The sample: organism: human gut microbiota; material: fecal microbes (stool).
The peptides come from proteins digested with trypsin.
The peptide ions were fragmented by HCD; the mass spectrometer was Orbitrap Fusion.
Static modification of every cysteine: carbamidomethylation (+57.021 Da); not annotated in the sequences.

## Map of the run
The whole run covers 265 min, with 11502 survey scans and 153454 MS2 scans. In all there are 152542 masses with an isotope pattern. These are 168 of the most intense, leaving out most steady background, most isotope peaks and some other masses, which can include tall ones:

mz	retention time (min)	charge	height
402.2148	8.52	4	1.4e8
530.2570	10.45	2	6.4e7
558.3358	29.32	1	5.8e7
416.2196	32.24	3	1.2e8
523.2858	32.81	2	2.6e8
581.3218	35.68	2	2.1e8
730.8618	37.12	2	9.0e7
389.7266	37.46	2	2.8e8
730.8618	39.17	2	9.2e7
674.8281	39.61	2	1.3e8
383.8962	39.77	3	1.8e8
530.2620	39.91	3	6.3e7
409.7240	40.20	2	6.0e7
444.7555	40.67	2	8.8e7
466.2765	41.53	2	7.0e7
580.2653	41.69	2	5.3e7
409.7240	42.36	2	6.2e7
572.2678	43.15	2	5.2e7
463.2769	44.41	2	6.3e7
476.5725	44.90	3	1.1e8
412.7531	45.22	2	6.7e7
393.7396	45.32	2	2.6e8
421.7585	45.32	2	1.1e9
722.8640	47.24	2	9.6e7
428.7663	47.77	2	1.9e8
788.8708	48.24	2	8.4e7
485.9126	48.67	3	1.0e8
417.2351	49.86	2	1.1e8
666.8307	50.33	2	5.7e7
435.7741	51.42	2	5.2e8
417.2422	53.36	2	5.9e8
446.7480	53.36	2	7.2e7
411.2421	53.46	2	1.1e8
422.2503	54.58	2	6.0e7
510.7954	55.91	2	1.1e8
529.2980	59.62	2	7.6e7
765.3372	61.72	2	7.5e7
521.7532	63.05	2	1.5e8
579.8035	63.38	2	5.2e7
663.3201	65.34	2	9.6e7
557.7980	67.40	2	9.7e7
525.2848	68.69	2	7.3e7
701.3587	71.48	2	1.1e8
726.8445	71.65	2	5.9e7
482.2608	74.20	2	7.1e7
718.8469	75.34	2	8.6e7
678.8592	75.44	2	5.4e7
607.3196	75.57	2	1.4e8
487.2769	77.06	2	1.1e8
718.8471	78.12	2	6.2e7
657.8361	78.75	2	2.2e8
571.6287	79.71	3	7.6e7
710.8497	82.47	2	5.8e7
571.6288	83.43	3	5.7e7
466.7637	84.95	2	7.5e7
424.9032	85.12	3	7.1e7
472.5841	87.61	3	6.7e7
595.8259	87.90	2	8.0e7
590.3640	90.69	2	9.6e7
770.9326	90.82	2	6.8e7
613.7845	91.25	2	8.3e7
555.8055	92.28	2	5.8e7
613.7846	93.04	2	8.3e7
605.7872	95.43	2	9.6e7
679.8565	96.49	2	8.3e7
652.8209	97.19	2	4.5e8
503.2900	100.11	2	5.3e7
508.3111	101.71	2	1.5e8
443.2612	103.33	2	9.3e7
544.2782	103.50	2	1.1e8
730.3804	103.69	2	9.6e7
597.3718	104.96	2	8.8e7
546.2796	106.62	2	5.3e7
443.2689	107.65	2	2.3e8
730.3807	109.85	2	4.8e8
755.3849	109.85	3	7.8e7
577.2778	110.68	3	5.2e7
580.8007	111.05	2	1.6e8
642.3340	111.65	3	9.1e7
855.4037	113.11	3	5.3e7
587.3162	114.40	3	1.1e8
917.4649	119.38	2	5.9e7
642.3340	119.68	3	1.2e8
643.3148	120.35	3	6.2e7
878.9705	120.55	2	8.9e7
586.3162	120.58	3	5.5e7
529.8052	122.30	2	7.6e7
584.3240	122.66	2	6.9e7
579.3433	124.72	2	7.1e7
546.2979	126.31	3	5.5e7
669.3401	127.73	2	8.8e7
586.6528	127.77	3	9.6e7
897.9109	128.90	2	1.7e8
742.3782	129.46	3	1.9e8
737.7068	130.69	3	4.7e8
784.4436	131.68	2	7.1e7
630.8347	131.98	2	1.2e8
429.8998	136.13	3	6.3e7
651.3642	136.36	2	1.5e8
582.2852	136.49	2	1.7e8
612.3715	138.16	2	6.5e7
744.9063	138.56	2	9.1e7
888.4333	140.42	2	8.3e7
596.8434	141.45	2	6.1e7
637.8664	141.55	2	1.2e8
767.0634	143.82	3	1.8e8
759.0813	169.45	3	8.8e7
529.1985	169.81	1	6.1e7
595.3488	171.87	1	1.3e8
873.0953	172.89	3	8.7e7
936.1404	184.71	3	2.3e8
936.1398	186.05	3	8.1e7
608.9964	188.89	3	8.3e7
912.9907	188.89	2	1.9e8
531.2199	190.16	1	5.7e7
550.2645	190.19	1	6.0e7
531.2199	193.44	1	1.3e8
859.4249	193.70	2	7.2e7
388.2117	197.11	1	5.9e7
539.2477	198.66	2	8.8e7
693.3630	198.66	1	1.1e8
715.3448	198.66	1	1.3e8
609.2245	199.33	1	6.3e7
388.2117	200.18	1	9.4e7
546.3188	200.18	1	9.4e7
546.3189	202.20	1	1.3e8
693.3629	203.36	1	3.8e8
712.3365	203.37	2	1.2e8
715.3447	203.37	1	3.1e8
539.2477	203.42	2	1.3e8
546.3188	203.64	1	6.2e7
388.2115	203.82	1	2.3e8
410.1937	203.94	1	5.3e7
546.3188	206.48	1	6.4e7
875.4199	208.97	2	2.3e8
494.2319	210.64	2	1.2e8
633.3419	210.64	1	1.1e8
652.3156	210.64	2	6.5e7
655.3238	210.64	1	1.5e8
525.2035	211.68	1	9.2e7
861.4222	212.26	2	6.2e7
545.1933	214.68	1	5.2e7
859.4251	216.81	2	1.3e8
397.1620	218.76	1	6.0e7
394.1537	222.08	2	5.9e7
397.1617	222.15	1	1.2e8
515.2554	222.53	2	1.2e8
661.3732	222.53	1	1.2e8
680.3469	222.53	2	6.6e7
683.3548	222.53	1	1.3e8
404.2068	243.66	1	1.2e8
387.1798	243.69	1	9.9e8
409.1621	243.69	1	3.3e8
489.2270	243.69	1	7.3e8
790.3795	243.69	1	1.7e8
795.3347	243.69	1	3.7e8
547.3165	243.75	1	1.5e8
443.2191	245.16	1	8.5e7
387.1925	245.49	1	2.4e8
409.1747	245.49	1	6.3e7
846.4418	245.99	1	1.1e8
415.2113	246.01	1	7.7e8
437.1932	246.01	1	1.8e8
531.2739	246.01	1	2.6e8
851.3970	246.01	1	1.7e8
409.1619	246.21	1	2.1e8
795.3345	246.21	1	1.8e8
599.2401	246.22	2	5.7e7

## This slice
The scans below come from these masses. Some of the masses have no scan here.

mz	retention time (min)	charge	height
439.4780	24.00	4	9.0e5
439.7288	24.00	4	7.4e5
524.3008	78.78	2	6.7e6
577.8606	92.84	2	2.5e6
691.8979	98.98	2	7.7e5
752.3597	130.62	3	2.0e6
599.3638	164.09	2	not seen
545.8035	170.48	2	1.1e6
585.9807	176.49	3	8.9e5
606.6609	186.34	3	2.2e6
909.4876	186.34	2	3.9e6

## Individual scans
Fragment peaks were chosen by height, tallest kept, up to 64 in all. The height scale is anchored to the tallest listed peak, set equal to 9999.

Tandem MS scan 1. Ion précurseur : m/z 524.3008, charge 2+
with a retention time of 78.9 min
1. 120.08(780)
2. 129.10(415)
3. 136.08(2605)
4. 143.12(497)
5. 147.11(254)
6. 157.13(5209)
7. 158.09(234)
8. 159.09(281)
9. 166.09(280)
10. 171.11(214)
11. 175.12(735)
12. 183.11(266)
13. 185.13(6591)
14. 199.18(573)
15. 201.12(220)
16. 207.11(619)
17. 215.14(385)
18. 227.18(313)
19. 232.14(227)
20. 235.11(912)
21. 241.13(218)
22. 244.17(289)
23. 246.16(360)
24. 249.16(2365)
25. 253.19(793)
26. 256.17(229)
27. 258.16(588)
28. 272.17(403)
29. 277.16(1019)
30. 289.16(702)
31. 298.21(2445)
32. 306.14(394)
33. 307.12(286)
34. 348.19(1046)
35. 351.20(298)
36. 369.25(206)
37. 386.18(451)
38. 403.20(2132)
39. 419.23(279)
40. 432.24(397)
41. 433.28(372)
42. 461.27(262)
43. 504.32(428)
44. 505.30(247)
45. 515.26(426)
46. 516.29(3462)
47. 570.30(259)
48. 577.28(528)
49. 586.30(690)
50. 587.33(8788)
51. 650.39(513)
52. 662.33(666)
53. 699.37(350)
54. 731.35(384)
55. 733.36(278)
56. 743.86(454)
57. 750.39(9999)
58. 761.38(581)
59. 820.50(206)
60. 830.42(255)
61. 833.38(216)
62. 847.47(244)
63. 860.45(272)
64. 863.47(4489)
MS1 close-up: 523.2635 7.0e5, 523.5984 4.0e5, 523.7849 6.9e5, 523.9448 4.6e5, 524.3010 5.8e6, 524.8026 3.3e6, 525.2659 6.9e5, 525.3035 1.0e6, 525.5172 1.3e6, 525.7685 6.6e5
Top candidate: ALLYAINGGR (firm)
Assignments:
1. 120.08(780) (?)
2. 129.10(415) (?)
3. 136.08(2605) (imm(Y))
4. 143.12(497) (?)
5. 147.11(254) (?)
6. 157.13(5209) (a2+)
7. 158.09(234) (y1-NH3+)
8. 159.09(281) (?)
9. 166.09(280) (?)
10. 171.11(214) (?)
11. 175.12(735) (y1+)
12. 183.11(266) (?)
13. 185.13(6591) (b2+)
14. 199.18(573) (int LL-CO)
15. 201.12(220) (?)
16. 207.11(619) (int YA-CO)
17. 215.14(385) (?)
18. 227.18(313) (int LL)
19. 232.14(227) (y2+)
20. 235.11(912) (int YA)
21. 241.13(218) (?)
22. 244.17(289) (?)
23. 246.16(360) (?)
24. 249.16(2365) (int LY-CO)
25. 253.19(793) (?)
26. 256.17(229) (?)
27. 258.16(588) (?)
28. 272.17(403) (?)
29. 277.16(1019) (int LY)
30. 289.16(702) (y3+)
31. 298.21(2445) (b3+)
32. 306.14(394) (?)
33. 307.12(286) (?)
34. 348.19(1046) (int LYA)
35. 351.20(298) (?)
36. 369.25(206) (?)
37. 386.18(451) (y4-NH3+)
38. 403.20(2132) (y4+)
39. 419.23(279) (?)
40. 432.24(397) (y8++)
41. 433.28(372) (a4+)
42. 461.27(262) (b4+)
43. 504.32(428) (?)
44. 505.30(247) (?)
45. 515.26(426) (?)
46. 516.29(3462) (y5+)
47. 570.30(259) (y6-NH3+)
48. 577.28(528) (?)
49. 586.30(690) (?)
50. 587.33(8788) (y6+)
51. 650.39(513) (?)
52. 662.33(666) (?)
53. 699.37(350) (?)
54. 731.35(384) (?)
55. 733.36(278) (y7-NH3+)
56. 743.86(454) (?)
57. 750.39(9999) (y7+)
58. 761.38(581) (?)
59. 820.50(206) (?)
60. 830.42(255) (?)
61. 833.38(216) (?)
62. 847.47(244) (?)
63. 860.45(272) (?)
64. 863.47(4489) (y8+)

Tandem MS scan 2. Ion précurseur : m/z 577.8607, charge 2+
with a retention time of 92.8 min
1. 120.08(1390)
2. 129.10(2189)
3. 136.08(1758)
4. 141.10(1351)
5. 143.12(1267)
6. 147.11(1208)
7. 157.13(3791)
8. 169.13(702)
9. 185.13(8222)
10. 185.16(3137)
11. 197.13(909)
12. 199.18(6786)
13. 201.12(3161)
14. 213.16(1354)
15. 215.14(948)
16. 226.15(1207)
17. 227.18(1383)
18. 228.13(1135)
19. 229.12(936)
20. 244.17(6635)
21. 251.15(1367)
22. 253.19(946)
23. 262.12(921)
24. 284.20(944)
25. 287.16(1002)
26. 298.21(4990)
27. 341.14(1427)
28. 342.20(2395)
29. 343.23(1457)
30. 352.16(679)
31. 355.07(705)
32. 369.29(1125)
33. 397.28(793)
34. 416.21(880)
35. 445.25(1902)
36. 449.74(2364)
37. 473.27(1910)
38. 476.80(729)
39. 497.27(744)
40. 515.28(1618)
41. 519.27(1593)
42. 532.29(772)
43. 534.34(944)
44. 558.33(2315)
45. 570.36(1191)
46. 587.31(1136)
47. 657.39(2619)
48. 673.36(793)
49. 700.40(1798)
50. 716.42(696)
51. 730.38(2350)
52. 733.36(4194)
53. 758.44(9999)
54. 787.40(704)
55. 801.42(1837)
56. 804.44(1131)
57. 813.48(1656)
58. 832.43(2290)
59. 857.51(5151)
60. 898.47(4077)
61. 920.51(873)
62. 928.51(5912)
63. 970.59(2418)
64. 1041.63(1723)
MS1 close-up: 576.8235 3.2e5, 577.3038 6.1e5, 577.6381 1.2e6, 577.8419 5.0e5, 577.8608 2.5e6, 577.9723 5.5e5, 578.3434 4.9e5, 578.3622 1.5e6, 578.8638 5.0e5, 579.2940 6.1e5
Top candidate: IALVTSGGIVPK (firm)
Assignments:
1. 120.08(1390) (?)
2. 129.10(2189) (y1-H2O+)
3. 136.08(1758) (?)
4. 141.10(1351) (?)
5. 143.12(1267) (?)
6. 147.11(1208) (y1+)
7. 157.13(3791) (a2+)
8. 169.13(702) (?)
9. 185.13(8222) (b2+)
10. 185.16(3137) (?)
11. 197.13(909) (?)
12. 199.18(6786) (?)
13. 201.12(3161) (?)
14. 213.16(1354) (?)
15. 215.14(948) (?)
16. 226.15(1207) (y2-H2O+)
17. 227.18(1383) (?)
18. 228.13(1135) (int GGI)
19. 229.12(936) (?)
20. 244.17(6635) (y2+)
21. 251.15(1367) (?)
22. 253.19(946) (?)
23. 262.12(921) (?)
24. 284.20(944) (int ALV)
25. 287.16(1002) (?)
26. 298.21(4990) (b3+)
27. 341.14(1427) (?)
28. 342.20(2395) (?)
29. 343.23(1457) (y3+)
30. 352.16(679) (?)
31. 355.07(705) (?)
32. 369.29(1125) (a4+)
33. 397.28(793) (b4+)
34. 416.21(880) (?)
35. 445.25(1902) (?)
36. 449.74(2364) (?)
37. 473.27(1910) (?)
38. 476.80(729) (y10-H2O++)
39. 497.27(744) (?)
40. 515.28(1618) (?)
41. 519.27(1593) (?)
42. 532.29(772) (?)
43. 534.34(944) (?)
44. 558.33(2315) (?)
45. 570.36(1191) (y6+)
46. 587.31(1136) (?)
47. 657.39(2619) (y7+)
48. 673.36(793) (?)
49. 700.40(1798) (?)
50. 716.42(696) (?)
51. 730.38(2350) (?)
52. 733.36(4194) (?)
53. 758.44(9999) (y8+)
54. 787.40(704) (?)
55. 801.42(1837) (?)
56. 804.44(1131) (?)
57. 813.48(1656) (?)
58. 832.43(2290) (?)
59. 857.51(5151) (y9+)
60. 898.47(4077) (?)
61. 920.51(873) (?)
62. 928.51(5912) (?)
63. 970.59(2418) (y10+)
64. 1041.63(1723) (y11+)

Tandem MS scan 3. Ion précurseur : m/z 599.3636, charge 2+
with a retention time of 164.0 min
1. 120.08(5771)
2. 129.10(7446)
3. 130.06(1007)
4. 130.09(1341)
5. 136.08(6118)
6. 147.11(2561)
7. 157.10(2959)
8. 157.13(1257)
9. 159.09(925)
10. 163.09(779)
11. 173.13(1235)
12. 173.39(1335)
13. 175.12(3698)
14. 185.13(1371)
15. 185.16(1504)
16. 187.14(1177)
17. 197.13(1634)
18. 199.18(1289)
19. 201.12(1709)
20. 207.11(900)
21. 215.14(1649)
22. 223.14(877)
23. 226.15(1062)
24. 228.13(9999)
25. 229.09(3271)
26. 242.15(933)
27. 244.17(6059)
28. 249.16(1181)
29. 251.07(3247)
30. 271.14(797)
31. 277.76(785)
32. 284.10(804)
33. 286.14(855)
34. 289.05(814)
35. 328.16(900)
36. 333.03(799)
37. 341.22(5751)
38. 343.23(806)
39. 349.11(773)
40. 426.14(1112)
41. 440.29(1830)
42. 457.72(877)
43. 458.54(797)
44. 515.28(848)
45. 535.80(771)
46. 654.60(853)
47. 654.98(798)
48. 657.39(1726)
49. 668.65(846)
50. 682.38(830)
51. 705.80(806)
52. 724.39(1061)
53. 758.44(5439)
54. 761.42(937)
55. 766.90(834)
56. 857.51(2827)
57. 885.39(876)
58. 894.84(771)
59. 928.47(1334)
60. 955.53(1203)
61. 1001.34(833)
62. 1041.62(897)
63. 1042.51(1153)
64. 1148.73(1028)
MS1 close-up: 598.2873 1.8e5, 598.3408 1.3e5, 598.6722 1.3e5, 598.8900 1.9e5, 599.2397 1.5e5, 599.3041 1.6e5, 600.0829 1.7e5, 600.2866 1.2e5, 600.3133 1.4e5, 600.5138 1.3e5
Relative to scan 2, this peptide measures about 43.01 Da heavier. Shared peaks include scan 2's y1+, y2+, y3+, y7+, y8+, y9+ and y11+. Moved by the same mass: scan 2's b2+ to 228.13, b3+ to 341.22, b4+ to 440.29.
Top candidate: [+43.0058]-IALVTSGGIVPK (good)
Assignments:
1. 120.08(5771) (?)
2. 129.10(7446) (a1+)
3. 130.06(1007) (?)
4. 130.09(1341) (y1-NH3+)
5. 136.08(6118) (?)
6. 147.11(2561) (y1+)
7. 157.10(2959) (b1+)
8. 157.13(1257) (int AL-CO)
9. 159.09(925) (?)
10. 163.09(779) (?)
11. 173.13(1235) (int VT-CO)
12. 173.39(1335) (?)
13. 175.12(3698) (?)
14. 185.13(1371) (int AL)
15. 185.16(1504) (?)
16. 187.14(1177) (?)
17. 197.13(1634) (int VP)
18. 199.18(1289) (?)
19. 201.12(1709) (int VT)
20. 207.11(900) (?)
21. 215.14(1649) (?)
22. 223.14(877) (?)
23. 226.15(1062) (y2-H2O+)
24. 228.13(9999) (b2+)
25. 229.09(3271) (?)
26. 242.15(933) (?)
27. 244.17(6059) (y2+)
28. 249.16(1181) (?)
29. 251.07(3247) (?)
30. 271.14(797) (?)
31. 277.76(785) (?)
32. 284.10(804) (?)
33. 286.14(855) (?)
34. 289.05(814) (?)
35. 328.16(900) (?)
36. 333.03(799) (?)
37. 341.22(5751) (b3+)
38. 343.23(806) (y3+)
39. 349.11(773) (?)
40. 426.14(1112) (?)
41. 440.29(1830) (b4+)
42. 457.72(877) (?)
43. 458.54(797) (?)
44. 515.28(848) (?)
45. 535.80(771) (?)
46. 654.60(853) (?)
47. 654.98(798) (?)
48. 657.39(1726) (y7+)
49. 668.65(846) (?)
50. 682.38(830) (?)
51. 705.80(806) (?)
52. 724.39(1061) (?)
53. 758.44(5439) (y8+)
54. 761.42(937) (?)
55. 766.90(834) (?)
56. 857.51(2827) (y9+)
57. 885.39(876) (?)
58. 894.84(771) (?)
59. 928.47(1334) (?)
60. 955.53(1203) (?)
61. 1001.34(833) (?)
62. 1041.62(897) (y11+)
63. 1042.51(1153) (?)
64. 1148.73(1028) (?)

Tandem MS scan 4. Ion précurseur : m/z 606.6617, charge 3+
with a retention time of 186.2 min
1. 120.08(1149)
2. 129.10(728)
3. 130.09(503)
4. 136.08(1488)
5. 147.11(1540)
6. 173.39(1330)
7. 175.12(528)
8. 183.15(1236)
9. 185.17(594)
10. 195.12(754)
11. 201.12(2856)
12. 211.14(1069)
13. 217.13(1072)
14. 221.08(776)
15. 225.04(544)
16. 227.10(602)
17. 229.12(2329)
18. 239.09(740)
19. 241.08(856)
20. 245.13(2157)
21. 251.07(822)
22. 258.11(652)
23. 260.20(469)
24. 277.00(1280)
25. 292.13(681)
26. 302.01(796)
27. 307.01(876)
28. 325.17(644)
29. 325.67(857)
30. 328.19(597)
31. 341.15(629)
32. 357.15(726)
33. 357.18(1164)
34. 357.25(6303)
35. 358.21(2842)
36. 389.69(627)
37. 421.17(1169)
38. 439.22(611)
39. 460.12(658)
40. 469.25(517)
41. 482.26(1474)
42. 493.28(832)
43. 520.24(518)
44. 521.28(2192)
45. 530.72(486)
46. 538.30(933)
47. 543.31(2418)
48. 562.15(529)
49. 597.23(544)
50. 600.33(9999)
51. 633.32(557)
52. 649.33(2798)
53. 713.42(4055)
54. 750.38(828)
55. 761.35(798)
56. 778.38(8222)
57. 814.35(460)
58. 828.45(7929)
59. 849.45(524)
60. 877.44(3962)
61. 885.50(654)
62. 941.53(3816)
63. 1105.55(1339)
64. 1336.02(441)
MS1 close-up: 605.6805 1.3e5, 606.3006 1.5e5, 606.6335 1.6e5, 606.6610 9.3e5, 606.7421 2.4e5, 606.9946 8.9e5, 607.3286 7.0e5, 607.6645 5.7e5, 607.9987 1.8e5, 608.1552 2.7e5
Top candidate: PFIYQEVIDLGGEPIK (firm)
Assignments:
1. 120.08(1149) (imm(F))
2. 129.10(728) (y1-H2O+)
3. 130.09(503) (y1-NH3+)
4. 136.08(1488) (imm(Y))
5. 147.11(1540) (y1+)
6. 173.39(1330) (?)
7. 175.12(528) (?)
8. 183.15(1236) (int PI-CO)
9. 185.17(594) (?)
10. 195.12(754) (?)
11. 201.12(2856) (int EV-CO)
12. 211.14(1069) (int PI)
13. 217.13(1072) (a2+)
14. 221.08(776) (?)
15. 225.04(544) (?)
16. 227.10(602) (int EP)
17. 229.12(2329) (int EV)
18. 239.09(740) (?)
19. 241.08(856) (?)
20. 245.13(2157) (b2+)
21. 251.07(822) (?)
22. 258.11(652) (int QE)
23. 260.20(469) (y2+)
24. 277.00(1280) (?)
25. 292.13(681) (int YQ)
26. 302.01(796) (?)
27. 307.01(876) (?)
28. 325.17(644) (?)
29. 325.67(857) (?)
30. 328.19(597) (int VID)
31. 341.15(629) (int GGEP)
32. 357.15(726) (?)
33. 357.18(1164) (int QEV)
34. 357.25(6303) (y3+)
35. 358.21(2842) (b3+)
36. 389.69(627) (?)
37. 421.17(1169) (int YQE)
38. 439.22(611) (?)
39. 460.12(658) (?)
40. 469.25(517) (?)
41. 482.26(1474) (?)
42. 493.28(832) (a4+)
43. 520.24(518) (int YQEV)
44. 521.28(2192) (b4+)
45. 530.72(486) (?)
46. 538.30(933) (?)
47. 543.31(2418) (y5+)
48. 562.15(529) (?)
49. 597.23(544) (?)
50. 600.33(9999) (y6+)
51. 633.32(557) (?)
52. 649.33(2798) (b5+)
53. 713.42(4055) (y7+)
54. 750.38(828) (a6+)
55. 761.35(798) (b6-NH3+)
56. 778.38(8222) (b6+)
57. 814.35(460) (?)
58. 828.45(7929) (y8+)
59. 849.45(524) (a7+)
60. 877.44(3962) (b7+)
61. 885.50(654) (?)
62. 941.53(3816) (y9+)
63. 1105.55(1339) (b9+)
64. 1336.02(441) (?)

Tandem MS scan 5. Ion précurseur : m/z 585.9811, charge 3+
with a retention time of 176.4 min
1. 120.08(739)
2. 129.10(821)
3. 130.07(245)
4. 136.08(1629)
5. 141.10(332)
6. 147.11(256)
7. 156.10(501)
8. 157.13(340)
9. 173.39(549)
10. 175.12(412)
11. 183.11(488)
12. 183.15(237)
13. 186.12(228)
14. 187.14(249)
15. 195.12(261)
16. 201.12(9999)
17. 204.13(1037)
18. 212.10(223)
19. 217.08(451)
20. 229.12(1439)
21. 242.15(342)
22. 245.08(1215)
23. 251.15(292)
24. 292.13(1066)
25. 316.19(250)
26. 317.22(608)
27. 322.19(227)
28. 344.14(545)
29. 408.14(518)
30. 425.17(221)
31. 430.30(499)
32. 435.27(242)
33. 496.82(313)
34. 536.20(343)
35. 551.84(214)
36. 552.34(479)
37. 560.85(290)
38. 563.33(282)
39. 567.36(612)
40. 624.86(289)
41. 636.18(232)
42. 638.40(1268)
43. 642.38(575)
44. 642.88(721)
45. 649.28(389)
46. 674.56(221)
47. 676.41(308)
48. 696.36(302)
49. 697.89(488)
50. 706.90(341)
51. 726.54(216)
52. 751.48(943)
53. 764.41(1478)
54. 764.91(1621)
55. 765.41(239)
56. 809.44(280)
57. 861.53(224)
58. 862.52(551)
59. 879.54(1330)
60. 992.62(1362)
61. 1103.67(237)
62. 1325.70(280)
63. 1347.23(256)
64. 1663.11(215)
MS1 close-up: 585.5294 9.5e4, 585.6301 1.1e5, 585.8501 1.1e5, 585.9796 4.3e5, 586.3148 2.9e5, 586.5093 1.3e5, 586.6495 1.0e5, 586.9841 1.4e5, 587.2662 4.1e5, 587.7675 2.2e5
Top candidate: DIDEYQLQIAHLLGK (firm)
Assignments:
1. 120.08(739) (?)
2. 129.10(821) (y1-H2O+)
3. 130.07(245) (?)
4. 136.08(1629) (imm(Y))
5. 141.10(332) (?)
6. 147.11(256) (y1+)
7. 156.10(501) (?)
8. 157.13(340) (?)
9. 173.39(549) (?)
10. 175.12(412) (?)
11. 183.11(488) (?)
12. 183.15(237) (?)
13. 186.12(228) (y2-H2O+)
14. 187.14(249) (?)
15. 195.12(261) (?)
16. 201.12(9999) (a2+)
17. 204.13(1037) (y2+)
18. 212.10(223) (?)
19. 217.08(451) (int DE-CO)
20. 229.12(1439) (b2+)
21. 242.15(342) (int QL)
22. 245.08(1215) (int DE)
23. 251.15(292) (int HL)
24. 292.13(1066) (int YQ)
25. 316.19(250) (?)
26. 317.22(608) (y3+)
27. 322.19(227) (int IAH)
28. 344.14(545) (b3+)
29. 408.14(518) (int DEY)
30. 425.17(221) (?)
31. 430.30(499) (y4+)
32. 435.27(242) (int IAHL)
33. 496.82(313) (y9++)
34. 536.20(343) (int DEYQ)
35. 551.84(214) (?)
36. 552.34(479) (y10-NH3++)
37. 560.85(290) (y10++)
38. 563.33(282) (?)
39. 567.36(612) (y5+)
40. 624.86(289) (?)
41. 636.18(232) (?)
42. 638.40(1268) (y6+)
43. 642.38(575) (y11++)
44. 642.88(721) (y11++ isotope)
45. 649.28(389) (?)
46. 674.56(221) (?)
47. 676.41(308) (?)
48. 696.36(302) (?)
49. 697.89(488) (y12-H2O++)
50. 706.90(341) (y12++)
51. 726.54(216) (?)
52. 751.48(943) (y7+)
53. 764.41(1478) (y13++)
54. 764.91(1621) (y13++ isotope)
55. 765.41(239) (?)
56. 809.44(280) (?)
57. 861.53(224) (?)
58. 862.52(551) (y8-NH3+)
59. 879.54(1330) (y8+)
60. 992.62(1362) (y9+)
61. 1103.67(237) (y10-NH3+)
62. 1325.70(280) (?)
63. 1347.23(256) (?)
64. 1663.11(215) (?)

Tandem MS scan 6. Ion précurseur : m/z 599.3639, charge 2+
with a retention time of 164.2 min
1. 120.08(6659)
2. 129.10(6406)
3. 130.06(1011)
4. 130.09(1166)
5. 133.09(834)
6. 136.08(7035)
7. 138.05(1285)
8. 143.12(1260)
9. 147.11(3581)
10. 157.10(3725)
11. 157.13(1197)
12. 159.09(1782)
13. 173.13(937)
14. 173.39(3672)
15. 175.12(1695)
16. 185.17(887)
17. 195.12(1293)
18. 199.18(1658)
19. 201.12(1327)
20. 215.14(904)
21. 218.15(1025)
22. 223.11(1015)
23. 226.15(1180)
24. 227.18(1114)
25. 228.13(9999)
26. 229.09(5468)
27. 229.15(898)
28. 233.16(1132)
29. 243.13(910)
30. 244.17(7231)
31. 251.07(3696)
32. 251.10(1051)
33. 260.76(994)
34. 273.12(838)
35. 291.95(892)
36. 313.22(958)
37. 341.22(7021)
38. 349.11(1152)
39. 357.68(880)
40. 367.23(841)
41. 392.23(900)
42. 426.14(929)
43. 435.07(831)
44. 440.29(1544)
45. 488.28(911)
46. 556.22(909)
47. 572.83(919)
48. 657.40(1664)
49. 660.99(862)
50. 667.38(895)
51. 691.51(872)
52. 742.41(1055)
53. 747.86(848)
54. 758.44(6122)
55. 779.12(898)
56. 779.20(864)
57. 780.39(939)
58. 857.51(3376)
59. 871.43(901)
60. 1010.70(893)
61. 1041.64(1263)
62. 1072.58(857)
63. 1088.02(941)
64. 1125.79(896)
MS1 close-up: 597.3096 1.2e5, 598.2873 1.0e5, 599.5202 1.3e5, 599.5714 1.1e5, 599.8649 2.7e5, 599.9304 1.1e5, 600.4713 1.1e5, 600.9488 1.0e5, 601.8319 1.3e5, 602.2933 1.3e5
Same precursor as scan 3 and at about the same time. Recurring here: that scan's b3+, b4+, y1+, y2+, y7+, y8+, y9+ and y11+.
Top candidate: [+43.0058]-IALVTSGGIVPK (good)
Assignments:
1. 120.08(6659) (?)
2. 129.10(6406) (a1+)
3. 130.06(1011) (?)
4. 130.09(1166) (y1-NH3+)
5. 133.09(834) (?)
6. 136.08(7035) (?)
7. 138.05(1285) (?)
8. 143.12(1260) (?)
9. 147.11(3581) (y1+)
10. 157.10(3725) (b1+)
11. 157.13(1197) (?)
12. 159.09(1782) (?)
13. 173.13(937) (int VT-CO)
14. 173.39(3672) (?)
15. 175.12(1695) (?)
16. 185.17(887) (?)
17. 195.12(1293) (?)
18. 199.18(1658) (?)
19. 201.12(1327) (int VT)
20. 215.14(904) (?)
21. 218.15(1025) (?)
22. 223.11(1015) (?)
23. 226.15(1180) (y2-H2O+)
24. 227.18(1114) (?)
25. 228.13(9999) (b2+)
26. 229.09(5468) (?)
27. 229.15(898) (?)
28. 233.16(1132) (?)
29. 243.13(910) (?)
30. 244.17(7231) (y2+)
31. 251.07(3696) (?)
32. 251.10(1051) (?)
33. 260.76(994) (?)
34. 273.12(838) (?)
35. 291.95(892) (?)
36. 313.22(958) (a3+)
37. 341.22(7021) (b3+)
38. 349.11(1152) (?)
39. 357.68(880) (?)
40. 367.23(841) (?)
41. 392.23(900) (?)
42. 426.14(929) (?)
43. 435.07(831) (?)
44. 440.29(1544) (b4+)
45. 488.28(911) (?)
46. 556.22(909) (?)
47. 572.83(919) (?)
48. 657.40(1664) (y7+)
49. 660.99(862) (?)
50. 667.38(895) (b7-H2O+)
51. 691.51(872) (?)
52. 742.41(1055) (b8+)
53. 747.86(848) (?)
54. 758.44(6122) (y8+)
55. 779.12(898) (?)
56. 779.20(864) (?)
57. 780.39(939) (?)
58. 857.51(3376) (y9+)
59. 871.43(901) (?)
60. 1010.70(893) (?)
61. 1041.64(1263) (y11+)
62. 1072.58(857) (?)
63. 1088.02(941) (?)
64. 1125.79(896) (?)

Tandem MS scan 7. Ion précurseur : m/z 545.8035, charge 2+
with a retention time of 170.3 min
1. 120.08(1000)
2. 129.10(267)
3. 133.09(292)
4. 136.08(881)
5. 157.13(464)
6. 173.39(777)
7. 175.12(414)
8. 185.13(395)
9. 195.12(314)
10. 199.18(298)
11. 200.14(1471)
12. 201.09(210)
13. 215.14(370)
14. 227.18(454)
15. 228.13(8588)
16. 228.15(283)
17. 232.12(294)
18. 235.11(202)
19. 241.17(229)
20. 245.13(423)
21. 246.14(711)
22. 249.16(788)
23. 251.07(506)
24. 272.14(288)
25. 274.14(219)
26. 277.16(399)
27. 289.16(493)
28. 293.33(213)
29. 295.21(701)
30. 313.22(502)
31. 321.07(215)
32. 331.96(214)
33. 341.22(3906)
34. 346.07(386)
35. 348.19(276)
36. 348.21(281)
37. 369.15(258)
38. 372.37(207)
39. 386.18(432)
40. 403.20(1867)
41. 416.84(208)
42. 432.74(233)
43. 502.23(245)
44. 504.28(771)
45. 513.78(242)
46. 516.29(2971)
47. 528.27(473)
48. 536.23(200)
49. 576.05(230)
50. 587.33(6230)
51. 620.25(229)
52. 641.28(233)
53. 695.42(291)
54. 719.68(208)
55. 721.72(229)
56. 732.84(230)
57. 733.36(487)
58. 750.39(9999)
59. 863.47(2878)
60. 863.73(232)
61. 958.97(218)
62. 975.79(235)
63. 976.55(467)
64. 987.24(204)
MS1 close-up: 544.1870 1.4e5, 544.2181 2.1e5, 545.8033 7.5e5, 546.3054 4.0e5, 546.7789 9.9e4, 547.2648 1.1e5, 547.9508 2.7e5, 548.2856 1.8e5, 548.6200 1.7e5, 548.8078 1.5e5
Against scan 1, this peptide measures about 43.01 Da heavier. Shared peaks include that scan's y1+, y3+, y4+, y5+, y6+, y7+ and y8+. Shifted by that mass: scan 1's b2+ to 228.13, b3+ to 341.22, b4+ to 504.28.
Top candidate: [+43.0058]-ALLYAINGGR (good)
Assignments:
1. 120.08(1000) (?)
2. 129.10(267) (?)
3. 133.09(292) (?)
4. 136.08(881) (imm(Y))
5. 157.13(464) (int AI-CO)
6. 173.39(777) (?)
7. 175.12(414) (y1+)
8. 185.13(395) (int AI)
9. 195.12(314) (?)
10. 199.18(298) (int LL-CO)
11. 200.14(1471) (a2+)
12. 201.09(210) (?)
13. 215.14(370) (?)
14. 227.18(454) (int LL)
15. 228.13(8588) (b2+)
16. 228.15(283) (?)
17. 232.12(294) (?)
18. 235.11(202) (int YA)
19. 241.17(229) (?)
20. 245.13(423) (?)
21. 246.14(711) (?)
22. 249.16(788) (int LY-CO)
23. 251.07(506) (?)
24. 272.14(288) (y3-NH3+)
25. 274.14(219) (?)
26. 277.16(399) (int LY)
27. 289.16(493) (y3+)
28. 293.33(213) (?)
29. 295.21(701) (?)
30. 313.22(502) (a3+)
31. 321.07(215) (?)
32. 331.96(214) (?)
33. 341.22(3906) (b3+)
34. 346.07(386) (?)
35. 348.19(276) (int LYA)
36. 348.21(281) (?)
37. 369.15(258) (?)
38. 372.37(207) (?)
39. 386.18(432) (y4-NH3+)
40. 403.20(1867) (y4+)
41. 416.84(208) (?)
42. 432.74(233) (?)
43. 502.23(245) (?)
44. 504.28(771) (b4+)
45. 513.78(242) (?)
46. 516.29(2971) (y5+)
47. 528.27(473) (?)
48. 536.23(200) (?)
49. 576.05(230) (?)
50. 587.33(6230) (y6+)
51. 620.25(229) (?)
52. 641.28(233) (?)
53. 695.42(291) (?)
54. 719.68(208) (?)
55. 721.72(229) (?)
56. 732.84(230) (?)
57. 733.36(487) (y7-NH3+)
58. 750.39(9999) (y7+)
59. 863.47(2878) (y8+)
60. 863.73(232) (?)
61. 958.97(218) (?)
62. 975.79(235) (?)
63. 976.55(467) (y9+)
64. 987.24(204) (?)

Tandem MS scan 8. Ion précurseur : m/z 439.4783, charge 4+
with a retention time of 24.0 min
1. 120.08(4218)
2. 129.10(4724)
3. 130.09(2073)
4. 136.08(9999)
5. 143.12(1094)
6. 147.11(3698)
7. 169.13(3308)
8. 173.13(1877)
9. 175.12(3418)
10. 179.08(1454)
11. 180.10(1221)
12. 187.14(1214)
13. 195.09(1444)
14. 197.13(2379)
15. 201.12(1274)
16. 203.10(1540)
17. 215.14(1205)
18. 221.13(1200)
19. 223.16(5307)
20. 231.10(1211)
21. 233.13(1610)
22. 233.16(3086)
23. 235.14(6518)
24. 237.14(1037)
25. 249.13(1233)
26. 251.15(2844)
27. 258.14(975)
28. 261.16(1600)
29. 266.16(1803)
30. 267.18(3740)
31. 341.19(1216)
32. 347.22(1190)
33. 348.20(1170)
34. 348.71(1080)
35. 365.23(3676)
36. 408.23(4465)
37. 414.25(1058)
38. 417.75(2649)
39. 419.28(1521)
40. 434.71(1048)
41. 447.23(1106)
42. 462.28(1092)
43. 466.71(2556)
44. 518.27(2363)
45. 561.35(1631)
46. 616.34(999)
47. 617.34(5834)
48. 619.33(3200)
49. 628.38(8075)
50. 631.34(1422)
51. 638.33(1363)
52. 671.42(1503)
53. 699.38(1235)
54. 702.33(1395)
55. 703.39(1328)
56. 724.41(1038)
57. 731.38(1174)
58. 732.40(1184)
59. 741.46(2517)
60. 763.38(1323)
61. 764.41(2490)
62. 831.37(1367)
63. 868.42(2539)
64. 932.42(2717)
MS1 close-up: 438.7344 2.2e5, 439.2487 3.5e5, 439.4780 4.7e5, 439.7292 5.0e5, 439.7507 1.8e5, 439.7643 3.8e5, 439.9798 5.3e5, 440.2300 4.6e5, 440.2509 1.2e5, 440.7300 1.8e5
Top candidate: KHVPVYVTEDM[+15.9949]VGHK (fair)
Assignments:
1. 120.08(4218) (?)
2. 129.10(4724) (y1-H2O+)
3. 130.09(2073) (y1-NH3+)
4. 136.08(9999) (imm(Y))
5. 143.12(1094) (?)
6. 147.11(3698) (y1+)
7. 169.13(3308) (?)
8. 173.13(1877) (?)
9. 175.12(3418) (?)
10. 179.08(1454) (?)
11. 180.10(1221) (?)
12. 187.14(1214) (?)
13. 195.09(1444) (?)
14. 197.13(2379) (?)
15. 201.12(1274) (?)
16. 203.10(1540) (?)
17. 215.14(1205) (?)
18. 221.13(1200) (?)
19. 223.16(5307) (?)
20. 231.10(1211) (?)
21. 233.13(1610) (?)
22. 233.16(3086) (?)
23. 235.14(6518) (?)
24. 237.14(1037) (?)
25. 249.13(1233) (b2-NH3+)
26. 251.15(2844) (?)
27. 258.14(975) (?)
28. 261.16(1600) (?)
29. 266.16(1803) (b2+)
30. 267.18(3740) (?)
31. 341.19(1216) (y3+)
32. 347.22(1190) (b3-H2O+)
33. 348.20(1170) (b3-NH3+)
34. 348.71(1080) (?)
35. 365.23(3676) (b3+)
36. 408.23(4465) (?)
37. 414.25(1058) (?)
38. 417.75(2649) (?)
39. 419.28(1521) (?)
40. 434.71(1048) (y8-CH4SO++)
41. 447.23(1106) (?)
42. 462.28(1092) (b4+)
43. 466.71(2556) (y8++)
44. 518.27(2363) (?)
45. 561.35(1631) (b5+)
46. 616.34(999) (?)
47. 617.34(5834) (?)
48. 619.33(3200) (?)
49. 628.38(8075) (?)
50. 631.34(1422) (?)
51. 638.33(1363) (y6-CH4SO+)
52. 671.42(1503) (?)
53. 699.38(1235) (?)
54. 702.33(1395) (y6+)
55. 703.39(1328) (?)
56. 724.41(1038) (b6+)
57. 731.38(1174) (?)
58. 732.40(1184) (?)
59. 741.46(2517) (?)
60. 763.38(1323) (?)
61. 764.41(2490) (?)
62. 831.37(1367) (y7+)
63. 868.42(2539) (y8-CH4SO+)
64. 932.42(2717) (y8+)

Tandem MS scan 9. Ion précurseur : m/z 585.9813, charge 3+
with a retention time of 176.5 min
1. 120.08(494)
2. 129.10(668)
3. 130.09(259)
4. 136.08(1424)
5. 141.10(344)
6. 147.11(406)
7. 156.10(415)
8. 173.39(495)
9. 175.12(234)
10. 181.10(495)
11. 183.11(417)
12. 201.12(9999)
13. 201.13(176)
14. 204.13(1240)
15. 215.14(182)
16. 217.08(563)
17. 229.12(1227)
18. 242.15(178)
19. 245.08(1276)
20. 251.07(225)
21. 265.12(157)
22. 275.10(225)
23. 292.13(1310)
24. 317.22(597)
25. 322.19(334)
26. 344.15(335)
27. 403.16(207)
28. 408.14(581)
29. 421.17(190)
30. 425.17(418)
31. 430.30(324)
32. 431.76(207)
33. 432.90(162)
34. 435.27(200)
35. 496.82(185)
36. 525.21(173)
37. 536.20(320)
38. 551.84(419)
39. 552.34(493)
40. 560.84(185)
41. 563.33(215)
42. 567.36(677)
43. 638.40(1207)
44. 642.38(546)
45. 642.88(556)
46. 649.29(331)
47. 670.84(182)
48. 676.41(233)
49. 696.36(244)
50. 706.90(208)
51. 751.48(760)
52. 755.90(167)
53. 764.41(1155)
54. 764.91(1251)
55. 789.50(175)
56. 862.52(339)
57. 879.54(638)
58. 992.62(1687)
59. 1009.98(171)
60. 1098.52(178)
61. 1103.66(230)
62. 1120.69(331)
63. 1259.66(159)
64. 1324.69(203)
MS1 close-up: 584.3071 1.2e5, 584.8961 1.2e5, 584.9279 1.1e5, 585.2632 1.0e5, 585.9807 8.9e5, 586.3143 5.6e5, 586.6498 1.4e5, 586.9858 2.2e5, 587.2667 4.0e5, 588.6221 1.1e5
Same precursor as scan 5 and at about the same time. The peaks in common include scan 5's y7+, y8+, y9+, y9++, y10++, y11++, y12++ and y13++.
Top candidate: DIDEYQLQIAHLLGK (firm)
Assignments:
1. 120.08(494) (?)
2. 129.10(668) (y1-H2O+)
3. 130.09(259) (y1-NH3+)
4. 136.08(1424) (imm(Y))
5. 141.10(344) (?)
6. 147.11(406) (y1+)
7. 156.10(415) (?)
8. 173.39(495) (?)
9. 175.12(234) (?)
10. 181.10(495) (?)
11. 183.11(417) (?)
12. 201.12(9999) (a2+)
13. 201.13(176) (?)
14. 204.13(1240) (y2+)
15. 215.14(182) (?)
16. 217.08(563) (int DE-CO)
17. 229.12(1227) (b2+)
18. 242.15(178) (int QL)
19. 245.08(1276) (int DE)
20. 251.07(225) (?)
21. 265.12(157) (?)
22. 275.10(225) (?)
23. 292.13(1310) (int YQ)
24. 317.22(597) (y3+)
25. 322.19(334) (int IAH)
26. 344.15(335) (b3+)
27. 403.16(207) (int EYQ-H2O)
28. 408.14(581) (int DEY)
29. 421.17(190) (int EYQ)
30. 425.17(418) (?)
31. 430.30(324) (y4+)
32. 431.76(207) (y8-NH3++)
33. 432.90(162) (?)
34. 435.27(200) (int IAHL)
35. 496.82(185) (y9++)
36. 525.21(173) (?)
37. 536.20(320) (int DEYQ)
38. 551.84(419) (?)
39. 552.34(493) (y10-NH3++)
40. 560.84(185) (y10++)
41. 563.33(215) (?)
42. 567.36(677) (y5+)
43. 638.40(1207) (y6+)
44. 642.38(546) (y11++)
45. 642.88(556) (y11++ isotope)
46. 649.29(331) (?)
47. 670.84(182) (?)
48. 676.41(233) (?)
49. 696.36(244) (?)
50. 706.90(208) (y12++)
51. 751.48(760) (y7+)
52. 755.90(167) (y13-NH3++)
53. 764.41(1155) (y13++)
54. 764.91(1251) (y13++ isotope)
55. 789.50(175) (?)
56. 862.52(339) (y8-NH3+)
57. 879.54(638) (y8+)
58. 992.62(1687) (y9+)
59. 1009.98(171) (?)
60. 1098.52(178) (?)
61. 1103.66(230) (y10-NH3+)
62. 1120.69(331) (y10+)
63. 1259.66(159) (?)
64. 1324.69(203) (?)

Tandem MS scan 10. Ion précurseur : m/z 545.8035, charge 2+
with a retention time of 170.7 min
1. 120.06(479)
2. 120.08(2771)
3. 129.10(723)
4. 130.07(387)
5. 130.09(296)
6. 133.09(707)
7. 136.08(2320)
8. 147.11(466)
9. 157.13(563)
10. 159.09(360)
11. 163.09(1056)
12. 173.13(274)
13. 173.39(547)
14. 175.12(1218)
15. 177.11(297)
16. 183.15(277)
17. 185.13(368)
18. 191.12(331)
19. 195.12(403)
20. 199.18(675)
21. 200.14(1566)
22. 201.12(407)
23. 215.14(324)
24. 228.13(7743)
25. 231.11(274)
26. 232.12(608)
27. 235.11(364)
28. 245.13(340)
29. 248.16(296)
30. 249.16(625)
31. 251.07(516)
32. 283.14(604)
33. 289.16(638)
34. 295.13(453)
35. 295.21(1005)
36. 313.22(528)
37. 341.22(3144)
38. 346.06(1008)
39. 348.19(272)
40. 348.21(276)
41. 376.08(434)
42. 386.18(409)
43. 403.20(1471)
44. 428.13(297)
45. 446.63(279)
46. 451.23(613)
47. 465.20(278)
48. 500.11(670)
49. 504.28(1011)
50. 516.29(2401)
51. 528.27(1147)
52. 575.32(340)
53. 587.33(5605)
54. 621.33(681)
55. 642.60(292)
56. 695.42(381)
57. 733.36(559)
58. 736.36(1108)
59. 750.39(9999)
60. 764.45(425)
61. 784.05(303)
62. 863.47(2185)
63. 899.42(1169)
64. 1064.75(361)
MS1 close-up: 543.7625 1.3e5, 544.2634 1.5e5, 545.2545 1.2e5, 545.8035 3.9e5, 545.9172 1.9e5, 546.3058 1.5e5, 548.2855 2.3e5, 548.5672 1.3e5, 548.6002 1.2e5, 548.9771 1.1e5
Same precursor as scan 7 and at about the same time. The peaks in common include scan 7's b4+, y1+, y3+, y4+, y5+, y6+, y7+ and y8+.
Top candidate: [+43.0058]-ALLYAINGGR (good)
Assignments:
1. 120.06(479) (?)
2. 120.08(2771) (?)
3. 129.10(723) (?)
4. 130.07(387) (?)
5. 130.09(296) (?)
6. 133.09(707) (?)
7. 136.08(2320) (imm(Y))
8. 147.11(466) (?)
9. 157.13(563) (int AI-CO)
10. 159.09(360) (?)
11. 163.09(1056) (?)
12. 173.13(274) (?)
13. 173.39(547) (?)
14. 175.12(1218) (y1+)
15. 177.11(297) (?)
16. 183.15(277) (?)
17. 185.13(368) (int AI)
18. 191.12(331) (?)
19. 195.12(403) (?)
20. 199.18(675) (?)
21. 200.14(1566) (a2+)
22. 201.12(407) (?)
23. 215.14(324) (?)
24. 228.13(7743) (b2+)
25. 231.11(274) (?)
26. 232.12(608) (?)
27. 235.11(364) (int YA)
28. 245.13(340) (?)
29. 248.16(296) (?)
30. 249.16(625) (?)
31. 251.07(516) (?)
32. 283.14(604) (?)
33. 289.16(638) (y3+)
34. 295.13(453) (?)
35. 295.21(1005) (?)
36. 313.22(528) (a3+)
37. 341.22(3144) (b3+)
38. 346.06(1008) (?)
39. 348.19(272) (int LYA)
40. 348.21(276) (?)
41. 376.08(434) (?)
42. 386.18(409) (y4-NH3+)
43. 403.20(1471) (y4+)
44. 428.13(297) (?)
45. 446.63(279) (?)
46. 451.23(613) (?)
47. 465.20(278) (?)
48. 500.11(670) (?)
49. 504.28(1011) (b4+)
50. 516.29(2401) (y5+)
51. 528.27(1147) (?)
52. 575.32(340) (b5+)
53. 587.33(5605) (y6+)
54. 621.33(681) (?)
55. 642.60(292) (?)
56. 695.42(381) (?)
57. 733.36(559) (y7-NH3+)
58. 736.36(1108) (?)
59. 750.39(9999) (y7+)
60. 764.45(425) (?)
61. 784.05(303) (?)
62. 863.47(2185) (y8+)
63. 899.42(1169) (?)
64. 1064.75(361) (?)

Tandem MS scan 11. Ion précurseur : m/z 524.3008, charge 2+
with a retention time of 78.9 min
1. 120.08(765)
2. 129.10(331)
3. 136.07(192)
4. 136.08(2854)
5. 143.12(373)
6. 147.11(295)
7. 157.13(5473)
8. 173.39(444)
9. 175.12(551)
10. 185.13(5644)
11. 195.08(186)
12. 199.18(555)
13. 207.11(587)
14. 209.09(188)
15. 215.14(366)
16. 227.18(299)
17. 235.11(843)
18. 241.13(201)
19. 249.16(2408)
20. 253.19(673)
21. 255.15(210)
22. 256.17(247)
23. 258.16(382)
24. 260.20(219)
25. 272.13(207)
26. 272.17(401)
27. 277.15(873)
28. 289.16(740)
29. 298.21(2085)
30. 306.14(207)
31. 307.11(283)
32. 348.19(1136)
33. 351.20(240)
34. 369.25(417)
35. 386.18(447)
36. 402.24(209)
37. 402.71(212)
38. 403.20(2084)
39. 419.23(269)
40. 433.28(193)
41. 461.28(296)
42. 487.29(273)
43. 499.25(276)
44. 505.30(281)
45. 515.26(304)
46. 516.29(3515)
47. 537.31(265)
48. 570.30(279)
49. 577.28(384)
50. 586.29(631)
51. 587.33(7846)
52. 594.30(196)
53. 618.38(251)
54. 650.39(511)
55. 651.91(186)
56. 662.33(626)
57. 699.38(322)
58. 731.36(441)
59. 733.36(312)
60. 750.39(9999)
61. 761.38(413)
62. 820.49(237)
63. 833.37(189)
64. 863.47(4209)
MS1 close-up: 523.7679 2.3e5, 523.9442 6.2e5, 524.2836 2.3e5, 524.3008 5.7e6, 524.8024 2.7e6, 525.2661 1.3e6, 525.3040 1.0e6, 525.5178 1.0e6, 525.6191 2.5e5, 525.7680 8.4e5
The same precursor as scan 1 and at about the same time. Recurring here: scan 1's b4+, y1+, y3+, y4+, y5+, y6+, y7+ and y8+.
Top candidate: ALLYAINGGR (firm)
Assignments:
1. 120.08(765) (?)
2. 129.10(331) (?)
3. 136.07(192) (?)
4. 136.08(2854) (imm(Y))
5. 143.12(373) (?)
6. 147.11(295) (?)
7. 157.13(5473) (a2+)
8. 173.39(444) (?)
9. 175.12(551) (y1+)
10. 185.13(5644) (b2+)
11. 195.08(186) (?)
12. 199.18(555) (int LL-CO)
13. 207.11(587) (int YA-CO)
14. 209.09(188) (?)
15. 215.14(366) (?)
16. 227.18(299) (int LL)
17. 235.11(843) (int YA)
18. 241.13(201) (?)
19. 249.16(2408) (int LY-CO)
20. 253.19(673) (?)
21. 255.15(210) (?)
22. 256.17(247) (?)
23. 258.16(382) (?)
24. 260.20(219) (?)
25. 272.13(207) (y3-NH3+)
26. 272.17(401) (?)
27. 277.15(873) (int LY)
28. 289.16(740) (y3+)
29. 298.21(2085) (b3+)
30. 306.14(207) (?)
31. 307.11(283) (?)
32. 348.19(1136) (int LYA)
33. 351.20(240) (?)
34. 369.25(417) (?)
35. 386.18(447) (y4-NH3+)
36. 402.24(209) (?)
37. 402.71(212) (?)
38. 403.20(2084) (y4+)
39. 419.23(269) (?)
40. 433.28(193) (a4+)
41. 461.28(296) (b4+)
42. 487.29(273) (?)
43. 499.25(276) (?)
44. 505.30(281) (?)
45. 515.26(304) (?)
46. 516.29(3515) (y5+)
47. 537.31(265) (?)
48. 570.30(279) (y6-NH3+)
49. 577.28(384) (?)
50. 586.29(631) (?)
51. 587.33(7846) (y6+)
52. 594.30(196) (?)
53. 618.38(251) (?)
54. 650.39(511) (?)
55. 651.91(186) (?)
56. 662.33(626) (?)
57. 699.38(322) (?)
58. 731.36(441) (?)
59. 733.36(312) (y7-NH3+)
60. 750.39(9999) (y7+)
61. 761.38(413) (?)
62. 820.49(237) (?)
63. 833.37(189) (?)
64. 863.47(4209) (y8+)

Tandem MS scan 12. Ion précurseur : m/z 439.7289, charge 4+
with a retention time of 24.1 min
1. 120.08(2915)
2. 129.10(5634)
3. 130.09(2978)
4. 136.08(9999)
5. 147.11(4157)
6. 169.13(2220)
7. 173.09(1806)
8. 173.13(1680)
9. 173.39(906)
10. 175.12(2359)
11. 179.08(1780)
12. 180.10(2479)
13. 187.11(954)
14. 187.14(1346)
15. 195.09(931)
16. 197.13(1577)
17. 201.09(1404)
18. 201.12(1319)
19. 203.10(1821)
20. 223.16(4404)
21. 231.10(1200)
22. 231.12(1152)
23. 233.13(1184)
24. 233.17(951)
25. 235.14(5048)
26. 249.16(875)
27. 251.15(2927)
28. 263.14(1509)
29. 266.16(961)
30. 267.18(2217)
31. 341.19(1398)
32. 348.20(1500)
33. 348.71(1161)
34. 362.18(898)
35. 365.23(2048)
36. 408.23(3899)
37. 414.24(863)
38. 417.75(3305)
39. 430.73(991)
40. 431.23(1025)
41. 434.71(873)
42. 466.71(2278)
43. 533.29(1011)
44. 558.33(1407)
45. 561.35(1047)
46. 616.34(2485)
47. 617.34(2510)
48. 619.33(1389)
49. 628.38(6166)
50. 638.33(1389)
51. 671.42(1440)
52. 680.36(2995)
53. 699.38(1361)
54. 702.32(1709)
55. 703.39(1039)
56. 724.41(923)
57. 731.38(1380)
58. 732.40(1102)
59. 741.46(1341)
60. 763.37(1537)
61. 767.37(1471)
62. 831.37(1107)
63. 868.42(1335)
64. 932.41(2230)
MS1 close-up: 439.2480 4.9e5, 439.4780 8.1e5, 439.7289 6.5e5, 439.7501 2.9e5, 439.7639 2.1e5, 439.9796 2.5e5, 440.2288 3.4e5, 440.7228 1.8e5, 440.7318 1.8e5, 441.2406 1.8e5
Top candidate: KHVPVYVTEDM[+15.9949]VGHK isolated at M+1 (firm)
Assignments:
1. 120.08(2915) (?)
2. 129.10(5634) (y1-H2O+)
3. 130.09(2978) (y1-NH3+)
4. 136.08(9999) (imm(Y))
5. 147.11(4157) (y1+)
6. 169.13(2220) (?)
7. 173.09(1806) (?)
8. 173.13(1680) (?)
9. 173.39(906) (?)
10. 175.12(2359) (?)
11. 179.08(1780) (?)
12. 180.10(2479) (?)
13. 187.11(954) (?)
14. 187.14(1346) (?)
15. 195.09(931) (?)
16. 197.13(1577) (?)
17. 201.09(1404) (?)
18. 201.12(1319) (?)
19. 203.10(1821) (?)
20. 223.16(4404) (?)
21. 231.10(1200) (?)
22. 231.12(1152) (?)
23. 233.13(1184) (?)
24. 233.17(951) (?)
25. 235.14(5048) (?)
26. 249.16(875) (?)
27. 251.15(2927) (?)
28. 263.14(1509) (?)
29. 266.16(961) (b2+)
30. 267.18(2217) (?)
31. 341.19(1398) (y3+)
32. 348.20(1500) (b3-NH3+)
33. 348.71(1161) (?)
34. 362.18(898) (?)
35. 365.23(2048) (b3+)
36. 408.23(3899) (?)
37. 414.24(863) (?)
38. 417.75(3305) (?)
39. 430.73(991) (?)
40. 431.23(1025) (?)
41. 434.71(873) (y8-CH4SO++)
42. 466.71(2278) (y8++)
43. 533.29(1011) (?)
44. 558.33(1407) (?)
45. 561.35(1047) (b5+)
46. 616.34(2485) (?)
47. 617.34(2510) (?)
48. 619.33(1389) (?)
49. 628.38(6166) (?)
50. 638.33(1389) (y6-CH4SO+)
51. 671.42(1440) (?)
52. 680.36(2995) (?)
53. 699.38(1361) (?)
54. 702.32(1709) (y6+)
55. 703.39(1039) (?)
56. 724.41(923) (b6+)
57. 731.38(1380) (?)
58. 732.40(1102) (?)
59. 741.46(1341) (?)
60. 763.37(1537) (?)
61. 767.37(1471) (y7-CH4SO+)
62. 831.37(1107) (y7+)
63. 868.42(1335) (y8-CH4SO+)
64. 932.41(2230) (y8+)

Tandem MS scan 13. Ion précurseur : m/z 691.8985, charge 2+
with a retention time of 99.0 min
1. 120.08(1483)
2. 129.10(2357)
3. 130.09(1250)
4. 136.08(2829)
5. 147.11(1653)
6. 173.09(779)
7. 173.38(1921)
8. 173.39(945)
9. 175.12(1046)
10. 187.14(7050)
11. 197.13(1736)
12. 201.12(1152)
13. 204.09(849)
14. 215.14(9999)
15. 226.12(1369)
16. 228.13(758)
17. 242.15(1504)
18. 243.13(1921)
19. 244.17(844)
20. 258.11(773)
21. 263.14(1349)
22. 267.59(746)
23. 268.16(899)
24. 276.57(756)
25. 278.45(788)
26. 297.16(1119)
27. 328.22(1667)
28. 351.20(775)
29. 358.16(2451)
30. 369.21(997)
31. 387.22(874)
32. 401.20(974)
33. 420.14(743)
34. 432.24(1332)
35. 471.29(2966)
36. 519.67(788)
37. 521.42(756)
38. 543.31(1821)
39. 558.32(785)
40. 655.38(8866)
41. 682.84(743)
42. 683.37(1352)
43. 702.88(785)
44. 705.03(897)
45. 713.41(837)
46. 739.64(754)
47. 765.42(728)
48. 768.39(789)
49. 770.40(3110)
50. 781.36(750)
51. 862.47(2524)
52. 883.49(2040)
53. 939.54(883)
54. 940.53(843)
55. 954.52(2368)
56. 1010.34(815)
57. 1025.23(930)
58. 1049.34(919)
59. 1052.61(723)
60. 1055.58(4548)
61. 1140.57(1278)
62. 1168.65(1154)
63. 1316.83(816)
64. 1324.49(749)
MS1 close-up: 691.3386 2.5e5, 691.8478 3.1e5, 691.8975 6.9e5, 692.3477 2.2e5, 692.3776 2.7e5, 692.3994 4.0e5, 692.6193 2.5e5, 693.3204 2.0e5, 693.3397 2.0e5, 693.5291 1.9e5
Top candidate: TLITAIDPSPQVK (firm)
Assignments:
1. 120.08(1483) (?)
2. 129.10(2357) (y1-H2O+)
3. 130.09(1250) (y1-NH3+)
4. 136.08(2829) (?)
5. 147.11(1653) (y1+)
6. 173.09(779) (int TA)
7. 173.38(1921) (?)
8. 173.39(945) (?)
9. 175.12(1046) (?)
10. 187.14(7050) (a2+)
11. 197.13(1736) (b2-H2O+)
12. 201.12(1152) (?)
13. 204.09(849) (?)
14. 215.14(9999) (b2+)
15. 226.12(1369) (int PQ)
16. 228.13(758) (int QV)
17. 242.15(1504) (?)
18. 243.13(1921) (?)
19. 244.17(844) (?)
20. 258.11(773) (?)
21. 263.14(1349) (?)
22. 267.59(746) (?)
23. 268.16(899) (?)
24. 276.57(756) (?)
25. 278.45(788) (?)
26. 297.16(1119) (?)
27. 328.22(1667) (b3+)
28. 351.20(775) (?)
29. 358.16(2451) (?)
30. 369.21(997) (?)
31. 387.22(874) (?)
32. 401.20(974) (int TAID)
33. 420.14(743) (?)
34. 432.24(1332) (?)
35. 471.29(2966) (y4+)
36. 519.67(788) (?)
37. 521.42(756) (?)
38. 543.31(1821) (?)
39. 558.32(785) (y5+)
40. 655.38(8866) (y6+)
41. 682.84(743) (?)
42. 683.37(1352) (?)
43. 702.88(785) (?)
44. 705.03(897) (?)
45. 713.41(837) (?)
46. 739.64(754) (?)
47. 765.42(728) (?)
48. 768.39(789) (?)
49. 770.40(3110) (y7+)
50. 781.36(750) (?)
51. 862.47(2524) (?)
52. 883.49(2040) (y8+)
53. 939.54(883) (?)
54. 940.53(843) (?)
55. 954.52(2368) (y9+)
56. 1010.34(815) (?)
57. 1025.23(930) (?)
58. 1049.34(919) (?)
59. 1052.61(723) (?)
60. 1055.58(4548) (y10+)
61. 1140.57(1278) (?)
62. 1168.65(1154) (y11+)
63. 1316.83(816) (?)
64. 1324.49(749) (?)

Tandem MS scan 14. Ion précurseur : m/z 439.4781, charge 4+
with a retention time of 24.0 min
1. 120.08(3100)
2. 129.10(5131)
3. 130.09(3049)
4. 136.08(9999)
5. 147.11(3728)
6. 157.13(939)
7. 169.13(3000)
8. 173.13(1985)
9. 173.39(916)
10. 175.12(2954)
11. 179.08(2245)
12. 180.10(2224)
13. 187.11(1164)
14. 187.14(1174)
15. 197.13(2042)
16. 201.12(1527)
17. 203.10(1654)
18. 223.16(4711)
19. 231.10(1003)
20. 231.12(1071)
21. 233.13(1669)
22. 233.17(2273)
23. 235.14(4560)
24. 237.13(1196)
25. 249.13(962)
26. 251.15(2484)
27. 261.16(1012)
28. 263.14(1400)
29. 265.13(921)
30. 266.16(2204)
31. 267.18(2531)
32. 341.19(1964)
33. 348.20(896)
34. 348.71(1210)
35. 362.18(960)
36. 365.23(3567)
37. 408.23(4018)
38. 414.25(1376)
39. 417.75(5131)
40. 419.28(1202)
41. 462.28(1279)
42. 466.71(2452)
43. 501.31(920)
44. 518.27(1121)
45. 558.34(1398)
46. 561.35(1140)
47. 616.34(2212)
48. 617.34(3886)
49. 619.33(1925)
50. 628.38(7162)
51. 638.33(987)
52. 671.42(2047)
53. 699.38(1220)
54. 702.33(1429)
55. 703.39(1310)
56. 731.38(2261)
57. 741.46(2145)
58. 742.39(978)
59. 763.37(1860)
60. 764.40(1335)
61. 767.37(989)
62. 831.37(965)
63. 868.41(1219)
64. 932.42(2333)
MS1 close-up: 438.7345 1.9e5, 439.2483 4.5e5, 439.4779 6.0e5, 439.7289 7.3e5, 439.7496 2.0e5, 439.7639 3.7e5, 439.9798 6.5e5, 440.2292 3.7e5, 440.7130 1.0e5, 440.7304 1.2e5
Top candidate: KHVPVYVTEDM[+15.9949]VGHK (fair)
Assignments:
1. 120.08(3100) (?)
2. 129.10(5131) (y1-H2O+)
3. 130.09(3049) (y1-NH3+)
4. 136.08(9999) (imm(Y))
5. 147.11(3728) (y1+)
6. 157.13(939) (?)
7. 169.13(3000) (?)
8. 173.13(1985) (?)
9. 173.39(916) (?)
10. 175.12(2954) (?)
11. 179.08(2245) (?)
12. 180.10(2224) (?)
13. 187.11(1164) (?)
14. 187.14(1174) (?)
15. 197.13(2042) (?)
16. 201.12(1527) (?)
17. 203.10(1654) (?)
18. 223.16(4711) (?)
19. 231.10(1003) (?)
20. 231.12(1071) (?)
21. 233.13(1669) (?)
22. 233.17(2273) (?)
23. 235.14(4560) (?)
24. 237.13(1196) (?)
25. 249.13(962) (b2-NH3+)
26. 251.15(2484) (?)
27. 261.16(1012) (?)
28. 263.14(1400) (?)
29. 265.13(921) (?)
30. 266.16(2204) (b2+)
31. 267.18(2531) (?)
32. 341.19(1964) (y3+)
33. 348.20(896) (b3-NH3+)
34. 348.71(1210) (?)
35. 362.18(960) (?)
36. 365.23(3567) (b3+)
37. 408.23(4018) (?)
38. 414.25(1376) (?)
39. 417.75(5131) (?)
40. 419.28(1202) (?)
41. 462.28(1279) (b4+)
42. 466.71(2452) (y8++)
43. 501.31(920) (?)
44. 518.27(1121) (?)
45. 558.34(1398) (?)
46. 561.35(1140) (b5+)
47. 616.34(2212) (?)
48. 617.34(3886) (?)
49. 619.33(1925) (?)
50. 628.38(7162) (?)
51. 638.33(987) (y6-CH4SO+)
52. 671.42(2047) (?)
53. 699.38(1220) (?)
54. 702.33(1429) (y6+)
55. 703.39(1310) (?)
56. 731.38(2261) (?)
57. 741.46(2145) (?)
58. 742.39(978) (?)
59. 763.37(1860) (?)
60. 764.40(1335) (?)
61. 767.37(989) (y7-CH4SO+)
62. 831.37(965) (y7+)
63. 868.41(1219) (y8-CH4SO+)
64. 932.42(2333) (y8+)

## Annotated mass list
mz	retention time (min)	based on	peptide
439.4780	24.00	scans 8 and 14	KHVPVYVTEDM[+15.9949]VGHK (uncertain)
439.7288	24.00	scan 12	KHVPVYVTEDM[+15.9949]VGHK isolated at M+1
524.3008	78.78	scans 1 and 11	ALLYAINGGR
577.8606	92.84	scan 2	IALVTSGGIVPK
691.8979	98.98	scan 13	TLITAIDPSPQVK
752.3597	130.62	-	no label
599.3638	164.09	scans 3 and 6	[+43.0058]-IALVTSGGIVPK
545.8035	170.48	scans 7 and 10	[+43.0058]-ALLYAINGGR
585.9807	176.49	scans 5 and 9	DIDEYQLQIAHLLGK
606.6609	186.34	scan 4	PFIYQEVIDLGGEPIK
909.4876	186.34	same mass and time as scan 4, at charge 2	PFIYQEVIDLGGEPIK